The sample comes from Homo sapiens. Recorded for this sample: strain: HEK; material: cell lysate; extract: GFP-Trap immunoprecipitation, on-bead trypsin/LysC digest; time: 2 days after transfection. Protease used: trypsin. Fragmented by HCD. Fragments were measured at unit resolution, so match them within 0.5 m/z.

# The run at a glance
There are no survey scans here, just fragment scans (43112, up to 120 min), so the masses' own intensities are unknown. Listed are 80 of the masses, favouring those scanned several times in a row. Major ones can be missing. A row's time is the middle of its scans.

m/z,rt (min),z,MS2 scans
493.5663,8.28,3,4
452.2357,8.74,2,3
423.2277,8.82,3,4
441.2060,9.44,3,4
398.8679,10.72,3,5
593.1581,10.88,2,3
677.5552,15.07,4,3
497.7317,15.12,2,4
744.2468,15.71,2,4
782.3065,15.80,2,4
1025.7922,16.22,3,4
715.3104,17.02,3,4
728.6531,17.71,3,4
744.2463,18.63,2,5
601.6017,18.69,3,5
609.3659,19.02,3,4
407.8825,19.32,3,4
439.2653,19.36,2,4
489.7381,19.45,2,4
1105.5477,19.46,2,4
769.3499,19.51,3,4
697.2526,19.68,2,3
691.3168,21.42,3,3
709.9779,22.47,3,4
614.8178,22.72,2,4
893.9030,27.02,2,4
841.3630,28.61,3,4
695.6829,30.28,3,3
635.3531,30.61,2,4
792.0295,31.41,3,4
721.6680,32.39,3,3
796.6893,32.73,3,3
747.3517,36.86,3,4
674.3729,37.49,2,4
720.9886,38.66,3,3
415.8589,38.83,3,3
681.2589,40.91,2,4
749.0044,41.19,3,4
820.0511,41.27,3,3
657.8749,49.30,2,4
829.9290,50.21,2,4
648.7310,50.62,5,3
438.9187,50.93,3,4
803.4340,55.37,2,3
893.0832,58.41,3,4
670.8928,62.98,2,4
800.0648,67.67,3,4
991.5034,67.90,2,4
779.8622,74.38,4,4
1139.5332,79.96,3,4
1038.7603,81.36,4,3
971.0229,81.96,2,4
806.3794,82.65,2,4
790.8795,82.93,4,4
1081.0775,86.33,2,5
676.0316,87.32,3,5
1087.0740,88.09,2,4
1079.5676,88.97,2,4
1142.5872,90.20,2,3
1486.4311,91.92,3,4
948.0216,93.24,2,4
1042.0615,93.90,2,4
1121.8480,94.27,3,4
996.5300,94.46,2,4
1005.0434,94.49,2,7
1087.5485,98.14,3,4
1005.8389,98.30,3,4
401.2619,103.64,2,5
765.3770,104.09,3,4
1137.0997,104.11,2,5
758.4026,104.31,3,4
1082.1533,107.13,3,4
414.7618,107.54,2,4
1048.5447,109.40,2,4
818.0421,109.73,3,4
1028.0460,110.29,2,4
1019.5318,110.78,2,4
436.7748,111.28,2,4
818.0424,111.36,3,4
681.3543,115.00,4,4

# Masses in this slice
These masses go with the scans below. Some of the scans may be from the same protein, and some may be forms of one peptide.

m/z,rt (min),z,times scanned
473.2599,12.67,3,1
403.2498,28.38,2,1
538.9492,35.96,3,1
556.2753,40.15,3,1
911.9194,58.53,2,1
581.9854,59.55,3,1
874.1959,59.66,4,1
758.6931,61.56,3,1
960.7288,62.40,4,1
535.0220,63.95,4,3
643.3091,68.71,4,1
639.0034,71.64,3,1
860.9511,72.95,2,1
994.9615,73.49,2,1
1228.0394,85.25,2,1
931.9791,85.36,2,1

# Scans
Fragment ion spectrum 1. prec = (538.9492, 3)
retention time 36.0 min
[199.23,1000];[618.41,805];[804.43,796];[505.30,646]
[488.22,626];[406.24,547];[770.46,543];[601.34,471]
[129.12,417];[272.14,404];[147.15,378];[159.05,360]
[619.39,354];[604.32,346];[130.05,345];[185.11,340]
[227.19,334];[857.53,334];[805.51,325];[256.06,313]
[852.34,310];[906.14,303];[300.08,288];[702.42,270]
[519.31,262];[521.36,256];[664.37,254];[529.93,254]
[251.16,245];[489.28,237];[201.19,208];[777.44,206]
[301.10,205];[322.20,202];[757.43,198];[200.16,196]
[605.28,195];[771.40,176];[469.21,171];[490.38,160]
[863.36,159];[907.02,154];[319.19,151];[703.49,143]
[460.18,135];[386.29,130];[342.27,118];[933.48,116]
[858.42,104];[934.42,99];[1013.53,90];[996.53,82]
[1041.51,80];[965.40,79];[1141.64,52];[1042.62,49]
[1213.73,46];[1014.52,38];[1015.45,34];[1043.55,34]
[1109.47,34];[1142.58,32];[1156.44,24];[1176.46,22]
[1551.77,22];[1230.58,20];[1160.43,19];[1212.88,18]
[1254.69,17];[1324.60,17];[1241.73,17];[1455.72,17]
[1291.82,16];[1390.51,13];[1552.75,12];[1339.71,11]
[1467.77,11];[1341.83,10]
Leading candidate: unknown

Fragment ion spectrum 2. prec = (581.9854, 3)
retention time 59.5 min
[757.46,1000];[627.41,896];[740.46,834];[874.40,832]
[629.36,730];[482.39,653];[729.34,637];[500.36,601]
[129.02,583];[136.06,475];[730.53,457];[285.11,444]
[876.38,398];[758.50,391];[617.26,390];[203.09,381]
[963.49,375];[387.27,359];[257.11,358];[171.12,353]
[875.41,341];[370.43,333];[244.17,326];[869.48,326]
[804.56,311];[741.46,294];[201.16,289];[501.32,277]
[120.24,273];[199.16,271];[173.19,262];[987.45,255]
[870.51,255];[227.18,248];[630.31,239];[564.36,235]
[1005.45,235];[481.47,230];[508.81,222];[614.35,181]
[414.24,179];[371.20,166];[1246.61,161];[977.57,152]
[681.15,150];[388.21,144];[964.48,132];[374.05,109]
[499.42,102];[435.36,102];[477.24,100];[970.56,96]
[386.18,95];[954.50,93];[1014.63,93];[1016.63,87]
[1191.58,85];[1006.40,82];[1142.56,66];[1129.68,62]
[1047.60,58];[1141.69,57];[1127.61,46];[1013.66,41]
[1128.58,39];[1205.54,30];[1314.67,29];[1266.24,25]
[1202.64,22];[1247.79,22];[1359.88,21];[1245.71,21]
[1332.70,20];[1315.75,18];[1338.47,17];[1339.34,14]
Leading candidate: KGTQCVEQIQELVLR [90%]
Source protein: BRCA2 and CDKN1A-interacting protein (BCCIP, Q9P287)
Peak annotations: 387.27: y3+; 500.36: y4+; 629.36: y5+; 757.46: y6+; 1127.61: y9+; 564.36: y9++; 617.26: b6+; 374.05: b7++; 874.40: b8+; 987.45: b9+; 482.39: y4-H2O+; 740.46: y6-NH3+; 729.34: y12++ or b13++; 630.31: y5+ isotope; 741.46: y6-NH3+ isotope; 758.50: y6+ isotope; 875.41: b8+ isotope; 1128.58: y9+ isotope

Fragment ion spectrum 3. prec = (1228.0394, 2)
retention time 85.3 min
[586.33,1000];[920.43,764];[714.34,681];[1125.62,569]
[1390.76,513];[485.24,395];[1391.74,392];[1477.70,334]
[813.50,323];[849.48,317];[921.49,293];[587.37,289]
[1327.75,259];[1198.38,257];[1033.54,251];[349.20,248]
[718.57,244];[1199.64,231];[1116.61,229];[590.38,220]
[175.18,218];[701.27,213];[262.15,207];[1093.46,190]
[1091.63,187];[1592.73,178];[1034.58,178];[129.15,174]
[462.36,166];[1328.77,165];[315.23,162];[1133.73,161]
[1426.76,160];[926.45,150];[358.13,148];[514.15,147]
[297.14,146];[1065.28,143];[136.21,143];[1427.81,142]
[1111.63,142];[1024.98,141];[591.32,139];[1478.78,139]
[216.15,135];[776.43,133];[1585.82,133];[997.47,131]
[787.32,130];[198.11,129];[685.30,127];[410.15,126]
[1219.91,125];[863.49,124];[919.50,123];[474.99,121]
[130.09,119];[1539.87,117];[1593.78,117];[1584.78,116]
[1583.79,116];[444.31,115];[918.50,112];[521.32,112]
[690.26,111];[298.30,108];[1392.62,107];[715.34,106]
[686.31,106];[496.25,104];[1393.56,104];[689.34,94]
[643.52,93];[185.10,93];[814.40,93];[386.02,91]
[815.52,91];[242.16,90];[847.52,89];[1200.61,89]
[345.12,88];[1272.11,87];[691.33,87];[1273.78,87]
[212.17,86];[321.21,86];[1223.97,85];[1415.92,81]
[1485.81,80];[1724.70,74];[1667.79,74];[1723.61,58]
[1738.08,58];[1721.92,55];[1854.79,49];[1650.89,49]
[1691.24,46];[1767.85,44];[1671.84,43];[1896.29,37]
Leading candidate: GVQGGDSMMDSPEMIAMQQLSSR [99%]
Source protein: Chromatin remodeling regulator CECR2 (CECR2, Q9BXF3)
Peak annotations: 175.18: y1+; 262.15: y2+; 349.20: y3+; 462.36: y4+; 590.38: y5+; 849.48: y7+; 920.43: y8+; 1033.54: y9+; 1390.76: y12+; 1477.70: y13+; 1592.73: y14+; 1723.61: y15+; 1854.79: y16+; 1199.64: y22++; 514.15: b6+; 863.49: b9+; 444.31: y4-H2O+; 496.25: b6-H2O+; 714.34: b8-H2O+; 129.15: a2+; 921.49: y8+ isotope; 1034.58: y9+ isotope; 1391.74: y12+ isotope; 1478.78: y13+ isotope; 1593.78: y14+ isotope; 1724.70: y15+ isotope

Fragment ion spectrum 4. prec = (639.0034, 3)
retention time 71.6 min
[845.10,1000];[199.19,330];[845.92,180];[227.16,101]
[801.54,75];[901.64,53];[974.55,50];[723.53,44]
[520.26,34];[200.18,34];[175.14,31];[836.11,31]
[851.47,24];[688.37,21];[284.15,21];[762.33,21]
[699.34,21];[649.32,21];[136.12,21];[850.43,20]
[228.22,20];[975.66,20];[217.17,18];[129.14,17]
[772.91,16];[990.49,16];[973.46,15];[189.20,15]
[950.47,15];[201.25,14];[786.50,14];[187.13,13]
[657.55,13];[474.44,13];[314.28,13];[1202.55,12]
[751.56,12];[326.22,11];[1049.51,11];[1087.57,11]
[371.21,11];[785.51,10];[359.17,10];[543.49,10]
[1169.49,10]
Leading candidate: LISGVSRPDEVLECIER [90%]
Source protein: Queuine tRNA-ribosyltransferase accessory subunit 2 (QTRT2, Q9H974)
Peak annotations: 175.14: y1+; 520.26: y4+; 649.32: y5+; 762.33: y6+; 990.49: y8+; 1202.55: y10+; 723.53: y12++; 801.54: y14++; 845.10: y15++; 901.64: y16++; 227.16: b2+; 836.11: y15-H2O++; 199.19: a2+

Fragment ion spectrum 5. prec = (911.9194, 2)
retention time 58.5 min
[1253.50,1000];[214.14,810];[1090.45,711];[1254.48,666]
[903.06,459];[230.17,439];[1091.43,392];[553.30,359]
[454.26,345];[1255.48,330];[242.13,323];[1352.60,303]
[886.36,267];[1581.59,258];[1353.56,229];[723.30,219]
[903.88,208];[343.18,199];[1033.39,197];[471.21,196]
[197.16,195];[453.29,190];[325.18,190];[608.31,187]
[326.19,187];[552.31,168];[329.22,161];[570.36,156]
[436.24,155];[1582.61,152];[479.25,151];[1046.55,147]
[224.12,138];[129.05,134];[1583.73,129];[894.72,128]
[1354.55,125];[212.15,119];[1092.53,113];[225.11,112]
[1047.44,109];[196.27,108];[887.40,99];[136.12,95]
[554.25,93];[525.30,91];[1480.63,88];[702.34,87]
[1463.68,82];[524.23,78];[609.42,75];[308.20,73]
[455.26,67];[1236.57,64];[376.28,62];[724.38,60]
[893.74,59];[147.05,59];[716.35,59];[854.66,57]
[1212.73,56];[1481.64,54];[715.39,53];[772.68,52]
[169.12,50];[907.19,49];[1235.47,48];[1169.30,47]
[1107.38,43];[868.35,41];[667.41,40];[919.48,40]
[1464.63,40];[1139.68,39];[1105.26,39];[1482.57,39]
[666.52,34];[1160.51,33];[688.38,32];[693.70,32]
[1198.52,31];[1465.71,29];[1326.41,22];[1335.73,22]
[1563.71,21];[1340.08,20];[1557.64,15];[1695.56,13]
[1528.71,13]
Leading candidate: QITQVYGFYDECQTK [90%]
Source protein: Serine/threonine-protein phosphatase 6 catalytic subunit (PPP6C, O00743)
Peak annotations: 147.05: y1+; 376.28: y3+; 479.25: y4+; 608.31: y5+; 723.30: y6+; 886.36: y7+; 1033.39: y8+; 1090.45: y9+; 1253.50: y10+; 1352.60: y11+; 1480.63: y12+; 1581.59: y13+; 242.13: b2+; 343.18: b3+; 471.21: b4+; 570.36: b5+; 129.05: y1-H2O+; 230.17: y2-H2O+; 868.35: y7-H2O+; 1235.47: y10-H2O+; 1236.57: y10-NH3+; 1463.68: y12-NH3+; 1563.71: y13-H2O+; 224.12: b2-H2O+; 325.18: b3-H2O+; 453.29: b4-H2O+; 454.26: b4-NH3+; 552.31: b5-H2O+; 553.30: b5-NH3+; 715.39: b6-H2O+; 716.35: b6-NH3+; 919.48: b8-H2O+; 1198.52: b10-NH3+; 1557.64: b13-H2O+; 214.14: a2+; 903.06: precursor-H2O++; 136.12: imm Y; 455.26: b4-NH3+ isotope; 554.25: b5-NH3+ isotope; 609.42: y5+ isotope; 724.38: y6+ isotope; 887.40: y7+ isotope; 1091.43: y9+ isotope; 1254.48: y10+ isotope; 1353.56: y11+ isotope; 1464.63: y12-NH3+ isotope; 1481.64: y12+ isotope; 1582.61: y13+ isotope

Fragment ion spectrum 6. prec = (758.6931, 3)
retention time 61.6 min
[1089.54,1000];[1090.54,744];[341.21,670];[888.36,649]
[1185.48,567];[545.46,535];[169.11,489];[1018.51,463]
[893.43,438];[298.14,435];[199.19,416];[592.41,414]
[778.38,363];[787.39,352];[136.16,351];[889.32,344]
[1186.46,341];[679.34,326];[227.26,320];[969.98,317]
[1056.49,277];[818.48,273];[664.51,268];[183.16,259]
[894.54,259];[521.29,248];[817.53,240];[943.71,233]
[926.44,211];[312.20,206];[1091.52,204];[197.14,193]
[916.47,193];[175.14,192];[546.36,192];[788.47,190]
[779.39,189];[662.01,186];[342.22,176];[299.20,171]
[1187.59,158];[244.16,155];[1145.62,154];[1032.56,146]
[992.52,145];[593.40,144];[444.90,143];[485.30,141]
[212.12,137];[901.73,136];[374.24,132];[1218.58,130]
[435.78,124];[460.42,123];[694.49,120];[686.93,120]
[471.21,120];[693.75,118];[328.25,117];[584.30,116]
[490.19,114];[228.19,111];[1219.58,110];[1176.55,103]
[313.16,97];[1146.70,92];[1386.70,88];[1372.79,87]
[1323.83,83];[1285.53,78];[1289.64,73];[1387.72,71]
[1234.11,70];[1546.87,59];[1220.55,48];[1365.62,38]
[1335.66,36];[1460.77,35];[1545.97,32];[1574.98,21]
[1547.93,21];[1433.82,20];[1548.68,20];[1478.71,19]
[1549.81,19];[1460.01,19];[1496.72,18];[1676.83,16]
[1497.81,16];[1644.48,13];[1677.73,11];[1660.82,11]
Leading candidate: ERTPCAETPAEPVDWAFAQR [90%]
Source protein: Kinesin-like protein KIF1A (KIF1A, Q12756)
Peak annotations: 175.14: y1+; 374.24: y3+; 521.29: y4+; 592.41: y5+; 778.38: y6+; 893.43: y7+; 992.52: y8+; 1089.54: y9+; 545.46: y9++; 1218.58: y10+; 1289.64: y11+; 1386.70: y12+; 693.75: y12++; 787.39: b7+; 888.36: b8+; 444.90: b8++; 1056.49: b10+; 1185.48: b11+; 1496.72: b14+; 584.30: b11-H2O++; 779.39: y6+ isotope; 788.47: b7+ isotope; 889.32: b8+ isotope; 894.54: y7+ isotope; 1090.54: y9+ isotope; 1186.46: b11+ isotope; 1219.58: y10+ isotope; 1387.72: y12+ isotope; 1497.81: b14+ isotope

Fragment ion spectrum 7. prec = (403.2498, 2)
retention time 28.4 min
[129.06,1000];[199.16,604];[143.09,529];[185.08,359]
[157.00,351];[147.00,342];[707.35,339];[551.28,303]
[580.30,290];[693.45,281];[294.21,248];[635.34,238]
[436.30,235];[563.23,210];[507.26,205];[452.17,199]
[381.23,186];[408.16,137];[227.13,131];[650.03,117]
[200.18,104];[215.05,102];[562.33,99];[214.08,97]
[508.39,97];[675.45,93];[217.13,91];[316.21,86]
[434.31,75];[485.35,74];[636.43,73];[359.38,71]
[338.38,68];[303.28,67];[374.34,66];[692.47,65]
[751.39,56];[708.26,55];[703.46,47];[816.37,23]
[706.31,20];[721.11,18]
Leading candidate: unknown

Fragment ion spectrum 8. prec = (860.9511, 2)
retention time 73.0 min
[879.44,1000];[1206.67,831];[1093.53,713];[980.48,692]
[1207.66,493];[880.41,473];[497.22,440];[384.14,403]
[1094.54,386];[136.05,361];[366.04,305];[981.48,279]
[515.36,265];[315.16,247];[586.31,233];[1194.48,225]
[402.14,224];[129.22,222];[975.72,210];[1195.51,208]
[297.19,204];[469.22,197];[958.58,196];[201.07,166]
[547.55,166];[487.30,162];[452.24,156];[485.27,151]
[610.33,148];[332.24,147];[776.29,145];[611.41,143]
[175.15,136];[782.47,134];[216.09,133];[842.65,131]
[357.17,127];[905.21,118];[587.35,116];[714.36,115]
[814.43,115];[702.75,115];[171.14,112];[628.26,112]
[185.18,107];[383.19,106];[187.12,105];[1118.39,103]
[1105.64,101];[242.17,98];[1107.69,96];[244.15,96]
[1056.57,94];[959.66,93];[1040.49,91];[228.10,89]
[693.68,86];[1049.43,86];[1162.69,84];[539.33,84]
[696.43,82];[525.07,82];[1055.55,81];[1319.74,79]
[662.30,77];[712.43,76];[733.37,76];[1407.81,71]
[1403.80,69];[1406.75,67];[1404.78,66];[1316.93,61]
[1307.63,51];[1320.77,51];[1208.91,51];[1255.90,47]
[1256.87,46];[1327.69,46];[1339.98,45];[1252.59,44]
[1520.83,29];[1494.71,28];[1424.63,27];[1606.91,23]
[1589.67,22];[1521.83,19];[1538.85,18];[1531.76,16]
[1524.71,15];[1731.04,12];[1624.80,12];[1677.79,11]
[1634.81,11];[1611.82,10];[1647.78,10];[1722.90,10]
Leading candidate: EANSIIITPGYGLCAAK [90%]
Source protein: NAD(P) transhydrogenase, mitochondrial (NNT, Q13423)
Peak annotations: 782.47: y8+; 879.44: y9+; 980.48: y10+; 1093.53: y11+; 547.55: y11++; 1206.67: y12+; 1319.74: y13+; 1406.75: y14+; 1520.83: y15+; 201.07: b2+; 315.16: b3+; 402.14: b4+; 515.36: b5+; 628.26: b6+; 297.19: b3-H2O+; 384.14: b4-H2O+; 497.22: b5-H2O+; 610.33: b6-H2O+; 814.43: a8+; 487.30: a5+ or y5-H2O+; 136.05: imm Y; 880.41: y9+ isotope; 981.48: y10+ isotope; 1094.54: y11+ isotope; 1207.66: y12+ isotope; 1320.77: y13+ isotope; 1407.81: y14+ isotope; 1521.83: y15+ isotope

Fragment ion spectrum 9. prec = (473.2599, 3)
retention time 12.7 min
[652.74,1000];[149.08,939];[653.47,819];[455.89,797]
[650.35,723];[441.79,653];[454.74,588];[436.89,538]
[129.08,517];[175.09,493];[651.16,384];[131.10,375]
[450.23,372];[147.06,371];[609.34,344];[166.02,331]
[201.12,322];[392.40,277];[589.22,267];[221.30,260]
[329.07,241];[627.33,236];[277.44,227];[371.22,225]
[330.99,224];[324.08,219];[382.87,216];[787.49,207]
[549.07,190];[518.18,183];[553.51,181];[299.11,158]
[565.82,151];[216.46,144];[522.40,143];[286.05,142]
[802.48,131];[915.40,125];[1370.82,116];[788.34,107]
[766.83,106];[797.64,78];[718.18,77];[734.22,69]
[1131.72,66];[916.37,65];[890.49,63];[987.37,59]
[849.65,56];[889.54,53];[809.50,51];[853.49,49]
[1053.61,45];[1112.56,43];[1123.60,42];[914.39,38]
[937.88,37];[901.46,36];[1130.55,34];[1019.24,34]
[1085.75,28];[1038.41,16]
Leading candidate: ISSSQQHPHLRK [99%]
Source protein: Neurofibromin (NF1, P21359)
Peak annotations: 147.06: y1+; 553.51: y4+; 277.44: y4++; 650.35: y5+; 787.49: y6+; 915.40: y7+; 522.40: y8++; 1130.55: y9+; 565.82: y9++; 609.34: y10++; 652.74: y11++; 201.12: b2+; 129.08: y1-H2O+; 286.05: y2-NH3+; 1112.56: y9-H2O+; 627.33: b11-H2O++; 651.16: y5+ isotope; 788.34: y6+ isotope; 916.37: y7+ isotope

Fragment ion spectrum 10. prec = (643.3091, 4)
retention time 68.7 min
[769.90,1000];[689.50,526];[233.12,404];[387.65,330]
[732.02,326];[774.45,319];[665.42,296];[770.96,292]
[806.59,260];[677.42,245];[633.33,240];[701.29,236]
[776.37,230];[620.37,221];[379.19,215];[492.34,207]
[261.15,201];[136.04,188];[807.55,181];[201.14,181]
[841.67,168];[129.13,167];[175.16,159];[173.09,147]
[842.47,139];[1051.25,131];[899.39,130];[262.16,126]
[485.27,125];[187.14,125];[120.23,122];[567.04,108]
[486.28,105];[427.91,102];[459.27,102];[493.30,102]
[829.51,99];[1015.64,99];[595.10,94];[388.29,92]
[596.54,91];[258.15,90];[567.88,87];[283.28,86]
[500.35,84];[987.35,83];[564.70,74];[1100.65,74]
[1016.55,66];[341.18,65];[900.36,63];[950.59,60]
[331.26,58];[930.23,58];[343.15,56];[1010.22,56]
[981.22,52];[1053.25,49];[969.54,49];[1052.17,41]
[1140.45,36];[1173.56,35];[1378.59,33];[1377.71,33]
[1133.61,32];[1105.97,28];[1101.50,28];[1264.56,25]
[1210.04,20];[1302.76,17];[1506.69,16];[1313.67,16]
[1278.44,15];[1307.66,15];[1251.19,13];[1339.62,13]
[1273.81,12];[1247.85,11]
Leading candidate: LGPGWSHSCHAMLYAANPGQLFGR [90%]
Source protein: Tudor-interacting repair regulator protein (NUDT16L1, Q9BRJ7)
Peak annotations: 175.16: y1+; 379.19: y3+; 492.34: y4+; 620.37: y5+; 677.42: y6+; 774.45: y7+; 387.65: y7++; 987.35: y18++; 1133.61: b11+; 1264.56: b12+; 1377.71: b13+; 689.50: b13++; 806.59: b15++; 899.39: b17++; 120.23: imm F; 136.04: imm Y; 1378.59: b13+ isotope

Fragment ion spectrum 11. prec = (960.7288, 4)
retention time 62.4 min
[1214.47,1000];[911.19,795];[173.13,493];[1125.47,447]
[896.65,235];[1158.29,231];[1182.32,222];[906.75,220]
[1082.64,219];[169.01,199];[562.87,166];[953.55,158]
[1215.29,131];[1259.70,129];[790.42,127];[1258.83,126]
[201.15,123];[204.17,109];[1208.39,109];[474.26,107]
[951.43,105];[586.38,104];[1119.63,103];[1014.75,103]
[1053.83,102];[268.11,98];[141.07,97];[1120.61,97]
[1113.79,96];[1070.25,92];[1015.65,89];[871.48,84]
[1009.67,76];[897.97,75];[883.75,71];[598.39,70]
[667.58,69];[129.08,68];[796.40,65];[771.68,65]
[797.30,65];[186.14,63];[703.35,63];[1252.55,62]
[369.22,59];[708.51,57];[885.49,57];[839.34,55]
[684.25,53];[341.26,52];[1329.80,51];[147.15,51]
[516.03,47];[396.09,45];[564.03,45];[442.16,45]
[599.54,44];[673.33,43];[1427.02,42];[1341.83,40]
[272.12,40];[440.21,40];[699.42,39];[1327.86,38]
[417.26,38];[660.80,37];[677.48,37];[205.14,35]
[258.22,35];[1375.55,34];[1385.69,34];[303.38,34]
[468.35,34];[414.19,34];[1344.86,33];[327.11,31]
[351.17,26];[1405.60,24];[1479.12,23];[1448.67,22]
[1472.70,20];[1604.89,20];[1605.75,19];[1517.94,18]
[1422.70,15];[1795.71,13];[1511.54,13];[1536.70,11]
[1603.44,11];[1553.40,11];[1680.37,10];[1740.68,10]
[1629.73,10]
Leading candidate: SLPAVQSDERLQPLLNHLSHSYTGQDYSTQGNVGK [98%]
Source protein: DNA primase large subunit (PRIM2, P49643)
Peak annotations: 147.15: y1+; 204.17: y2+; 417.26: y4+; 474.26: y5+; 703.35: y7+; 790.42: y8+; 953.55: y9+; 871.48: y16++; 1258.83: y23++; 1082.64: y29+++; 1158.29: y31+++; 201.15: b2+; 369.22: b4+; 468.35: b5+; 129.08: y1-H2O+; 186.14: y2-H2O+; 351.17: b4-H2O+; 173.13: a2+; 341.26: a4+

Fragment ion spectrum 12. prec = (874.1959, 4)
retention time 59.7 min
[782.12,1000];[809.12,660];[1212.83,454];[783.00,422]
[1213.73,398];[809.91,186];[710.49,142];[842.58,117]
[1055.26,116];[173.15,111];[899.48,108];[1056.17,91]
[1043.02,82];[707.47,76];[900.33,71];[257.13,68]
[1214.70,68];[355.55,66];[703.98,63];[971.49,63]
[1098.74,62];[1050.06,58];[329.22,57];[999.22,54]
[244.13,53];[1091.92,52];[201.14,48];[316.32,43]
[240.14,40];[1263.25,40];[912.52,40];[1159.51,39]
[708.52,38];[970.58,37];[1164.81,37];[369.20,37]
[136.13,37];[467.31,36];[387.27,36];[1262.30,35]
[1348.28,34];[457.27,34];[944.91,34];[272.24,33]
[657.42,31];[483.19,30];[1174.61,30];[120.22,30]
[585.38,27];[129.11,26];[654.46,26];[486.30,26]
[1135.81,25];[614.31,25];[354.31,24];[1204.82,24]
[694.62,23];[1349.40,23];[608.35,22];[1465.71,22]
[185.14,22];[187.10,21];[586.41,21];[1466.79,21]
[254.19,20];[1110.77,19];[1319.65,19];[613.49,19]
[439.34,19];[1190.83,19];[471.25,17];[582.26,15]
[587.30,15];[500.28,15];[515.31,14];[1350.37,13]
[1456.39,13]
Leading candidate: SLQQQDVTAVPMSPSSHSPEGRPPPLLPGGPVCK [90%]
Source protein: Polyamine deacetylase HDAC10 (HDAC10, Q969S8)
Peak annotations: 657.42: y7+; 1174.61: y12+; 694.62: y14++; 1055.26: y21++; 1212.83: y24++; 809.12: y24+++; 1262.30: y25++; 1348.28: y27++; 899.48: y27+++; 201.14: b2+; 329.22: b3+; 457.27: b4+; 585.38: b5+; 971.49: b9+; 129.11: y1-H2O+; 1465.71: b14-NH3+; 173.15: a2+; 1466.79: b14-NH3+ isotope

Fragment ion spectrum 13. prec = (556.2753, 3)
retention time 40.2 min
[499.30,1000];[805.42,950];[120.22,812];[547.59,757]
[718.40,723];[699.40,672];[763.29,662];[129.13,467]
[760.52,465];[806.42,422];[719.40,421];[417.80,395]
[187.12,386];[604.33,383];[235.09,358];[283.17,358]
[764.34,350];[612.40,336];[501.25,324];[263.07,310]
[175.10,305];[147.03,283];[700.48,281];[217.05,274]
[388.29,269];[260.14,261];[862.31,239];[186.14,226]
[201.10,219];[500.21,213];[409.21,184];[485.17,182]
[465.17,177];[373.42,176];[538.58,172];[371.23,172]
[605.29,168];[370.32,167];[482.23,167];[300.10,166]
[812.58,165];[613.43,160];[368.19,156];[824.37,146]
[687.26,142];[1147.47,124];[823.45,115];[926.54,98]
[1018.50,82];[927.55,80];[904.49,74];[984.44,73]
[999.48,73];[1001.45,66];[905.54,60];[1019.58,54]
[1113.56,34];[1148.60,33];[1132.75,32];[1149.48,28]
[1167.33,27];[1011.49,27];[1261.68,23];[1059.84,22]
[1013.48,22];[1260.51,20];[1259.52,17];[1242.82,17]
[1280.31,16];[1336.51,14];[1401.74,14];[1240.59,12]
Leading candidate: FDEKENVSNCIQLK [90%]
Source protein: Malignant T-cell-amplified sequence 1 (MCTS1, Q9ULC4)
Peak annotations: 147.03: y1+; 260.14: y2+; 388.29: y3+; 501.25: y4+; 604.33: y5+; 718.40: y6+; 805.42: y7+; 904.49: y8+; 1018.50: y9+; 1147.47: y10+; 760.52: y13++; 263.07: b2+; 763.29: b6+; 862.31: b7+; 129.13: y1-H2O+; 370.32: y3-H2O+; 371.23: y3-NH3+; 1001.45: y9-NH3+; 235.09: a2+; 120.22: imm F; 605.29: y5+ isotope; 719.40: y6+ isotope; 764.34: b6+ isotope; 806.42: y7+ isotope; 1019.58: y9+ isotope; 1148.60: y10+ isotope

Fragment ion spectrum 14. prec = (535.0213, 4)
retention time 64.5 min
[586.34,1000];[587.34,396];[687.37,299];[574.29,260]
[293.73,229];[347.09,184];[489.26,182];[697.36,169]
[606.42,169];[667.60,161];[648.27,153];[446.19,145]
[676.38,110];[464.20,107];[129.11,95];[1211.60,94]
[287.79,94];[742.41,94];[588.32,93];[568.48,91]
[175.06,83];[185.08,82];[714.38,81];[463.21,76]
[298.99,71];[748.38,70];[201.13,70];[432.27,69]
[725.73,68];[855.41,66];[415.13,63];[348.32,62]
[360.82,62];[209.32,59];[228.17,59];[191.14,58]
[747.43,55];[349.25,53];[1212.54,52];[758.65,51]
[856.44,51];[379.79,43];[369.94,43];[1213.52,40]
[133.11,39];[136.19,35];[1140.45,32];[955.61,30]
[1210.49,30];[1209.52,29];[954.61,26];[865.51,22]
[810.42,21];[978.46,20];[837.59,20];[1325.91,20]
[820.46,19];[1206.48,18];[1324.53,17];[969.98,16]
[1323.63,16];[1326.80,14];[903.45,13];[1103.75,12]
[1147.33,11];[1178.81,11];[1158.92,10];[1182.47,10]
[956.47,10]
Leading candidate: KNQHLASFPGWLAMAHLSE [70%]; else other [30%]
Source protein: Isoform 3 of FYVE and coiled-coil domain-containing protein 1 (FYCO1, Q9BQS8-3), if the peptide is right
Peak annotations: 687.37: y6+; 379.79: y7++; 1211.60: y11+; 606.42: y11++; 347.09: b6++; 464.20: b8++; 714.38: y13-H2O++; 1212.54: y11+ isotope

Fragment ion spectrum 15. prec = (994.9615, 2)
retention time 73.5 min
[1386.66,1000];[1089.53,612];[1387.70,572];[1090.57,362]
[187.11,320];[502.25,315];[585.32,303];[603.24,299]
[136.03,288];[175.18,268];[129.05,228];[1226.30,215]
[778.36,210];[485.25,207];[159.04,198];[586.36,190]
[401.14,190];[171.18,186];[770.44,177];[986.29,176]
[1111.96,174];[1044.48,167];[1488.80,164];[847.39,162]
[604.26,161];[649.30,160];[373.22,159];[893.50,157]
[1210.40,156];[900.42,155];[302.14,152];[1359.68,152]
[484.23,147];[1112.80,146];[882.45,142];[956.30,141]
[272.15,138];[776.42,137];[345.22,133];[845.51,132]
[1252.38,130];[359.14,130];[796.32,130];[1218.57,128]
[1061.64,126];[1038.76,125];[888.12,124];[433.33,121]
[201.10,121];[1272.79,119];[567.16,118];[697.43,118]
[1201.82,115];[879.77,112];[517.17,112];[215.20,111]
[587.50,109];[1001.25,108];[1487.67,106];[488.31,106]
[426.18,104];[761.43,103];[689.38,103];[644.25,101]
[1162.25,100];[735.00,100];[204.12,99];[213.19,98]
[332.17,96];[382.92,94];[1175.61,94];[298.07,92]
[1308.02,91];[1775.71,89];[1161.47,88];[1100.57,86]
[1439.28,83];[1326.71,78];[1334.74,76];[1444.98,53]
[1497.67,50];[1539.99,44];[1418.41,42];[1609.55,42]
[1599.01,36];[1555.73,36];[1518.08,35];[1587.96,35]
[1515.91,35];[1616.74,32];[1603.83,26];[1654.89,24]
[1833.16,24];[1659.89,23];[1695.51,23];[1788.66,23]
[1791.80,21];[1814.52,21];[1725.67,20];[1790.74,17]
Compared with scan 6, the neutral mass is about 285.15 Da lighter. Recurring here: scan 6's y1+, y6+, y7+, y9+, y10+ and y12+. Moved by the same mass: scan 6's b7+ to 502.25 (b5+ here), b8+ to 603.24 (b6+ here), b11+ to 900.42 (b9+ here).
Leading candidate: TPCAETPAEPVDWAFAQR [90%]
Source protein: Kinesin-like protein KIF1A (KIF1A, Q12756)
Peak annotations: 175.18: y1+; 778.36: y6+; 893.50: y7+; 1089.53: y9+; 1218.57: y10+; 1386.66: y12+; 1487.67: y13+; 1616.74: y14+; 1790.74: y16+; 302.14: b3+; 373.22: b4+; 502.25: b5+; 603.24: b6+; 900.42: b9+; 761.43: y6-NH3+; 484.23: b5-H2O+; 585.32: b6-H2O+; 882.45: b9-H2O+; 171.18: a2+; 345.22: a4+; 159.04: imm W; 1090.57: y9+ isotope; 1387.70: y12+ isotope; 1791.80: y16+ isotope

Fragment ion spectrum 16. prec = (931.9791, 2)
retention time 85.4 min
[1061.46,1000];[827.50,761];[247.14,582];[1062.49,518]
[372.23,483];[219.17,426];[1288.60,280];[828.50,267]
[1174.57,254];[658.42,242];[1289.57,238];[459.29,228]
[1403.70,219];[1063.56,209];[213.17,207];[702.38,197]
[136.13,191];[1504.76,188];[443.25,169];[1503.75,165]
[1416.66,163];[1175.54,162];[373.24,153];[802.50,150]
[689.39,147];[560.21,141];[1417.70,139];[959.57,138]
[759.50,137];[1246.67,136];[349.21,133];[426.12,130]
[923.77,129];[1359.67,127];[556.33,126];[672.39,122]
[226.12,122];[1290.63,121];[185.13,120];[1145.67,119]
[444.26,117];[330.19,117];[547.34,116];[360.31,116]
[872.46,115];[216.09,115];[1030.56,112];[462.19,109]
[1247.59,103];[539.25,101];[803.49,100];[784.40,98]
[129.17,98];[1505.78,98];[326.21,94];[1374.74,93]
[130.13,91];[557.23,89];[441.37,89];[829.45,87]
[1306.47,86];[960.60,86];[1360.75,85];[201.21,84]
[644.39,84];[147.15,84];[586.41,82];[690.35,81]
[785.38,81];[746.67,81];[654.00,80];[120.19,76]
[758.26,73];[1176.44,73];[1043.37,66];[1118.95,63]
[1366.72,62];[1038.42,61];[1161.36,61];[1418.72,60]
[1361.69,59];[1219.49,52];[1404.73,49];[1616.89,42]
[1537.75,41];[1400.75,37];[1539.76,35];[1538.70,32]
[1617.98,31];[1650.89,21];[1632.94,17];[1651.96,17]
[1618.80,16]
Leading candidate: FVLSGANIMCPGLTSPGAK [90%]
Source protein: Malignant T-cell-amplified sequence 1 (MCTS1, Q9ULC4) (or a close relative)
Peak annotations: 147.15: y1+; 372.23: y4+; 459.29: y5+; 560.21: y6+; 827.50: y9+; 1061.46: y11+; 1174.57: y12+; 1288.60: y13+; 1359.67: y14+; 1416.66: y15+; 1503.75: y16+; 1616.89: y17+; 247.14: b2+; 360.31: b3+; 689.39: b7+; 802.50: b8+; 1404.73: b14+; 201.21: y2-NH3+; 1043.37: y11-H2O+; 672.39: b7-NH3+; 784.40: b8-H2O+; 219.17: a2+; 547.34: a6+; 373.24: y4+ isotope; 690.35: b7+ isotope; 803.49: b8+ isotope; 828.50: y9+ isotope; 1062.49: y11+ isotope; 1175.54: y12+ isotope; 1289.57: y13+ isotope; 1360.75: y14+ isotope; 1417.70: y15+ isotope; 1504.76: y16+ isotope; 1617.98: y17+ isotope

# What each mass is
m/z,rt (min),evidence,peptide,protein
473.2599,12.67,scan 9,ISSSQQHPHLRK,NF1
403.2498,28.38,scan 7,unknown,-
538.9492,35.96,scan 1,unknown,-
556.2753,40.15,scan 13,FDEKENVSNCIQLK,MCTS1
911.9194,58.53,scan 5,QITQVYGFYDECQTK,PPP6C
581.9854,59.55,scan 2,KGTQCVEQIQELVLR,BCCIP
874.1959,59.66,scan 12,SLQQQDVTAVPMSPSSHSPEGRPPPLLPGGPVCK,HDAC10
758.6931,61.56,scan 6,ERTPCAETPAEPVDWAFAQR,KIF1A
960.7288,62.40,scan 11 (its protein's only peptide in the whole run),SLPAVQSDERLQPLLNHLSHSYTGQDYSTQGNVGK,PRIM2 (rests on one peptide)
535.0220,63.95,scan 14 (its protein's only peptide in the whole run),KNQHLASFPGWLAMAHLSE (uncertain),"FYCO1, if the peptide is right (rests on one peptide)"
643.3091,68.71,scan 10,LGPGWSHSCHAMLYAANPGQLFGR,NUDT16L1
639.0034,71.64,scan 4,LISGVSRPDEVLECIER,QTRT2
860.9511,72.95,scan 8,EANSIIITPGYGLCAAK,NNT
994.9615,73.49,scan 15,TPCAETPAEPVDWAFAQR,KIF1A
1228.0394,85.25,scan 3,GVQGGDSMMDSPEMIAMQQLSSR,CECR2
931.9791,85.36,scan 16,FVLSGANIMCPGLTSPGAK,MCTS1 (or a close relative)

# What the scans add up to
- Scans 6 and 15: 2 peptides of Kinesin-like protein KIF1A (KIF1A, Q12756). These scans cover residues 605-624 of its 1690 residues.
- Scans 13 and 16: 2 peptides of Malignant T-cell-amplified sequence 1 (MCTS1, Q9ULC4). These scans cover residues 5-18 and 104-122 of its 181 residues. 1 of the peptides could also come from a close relative.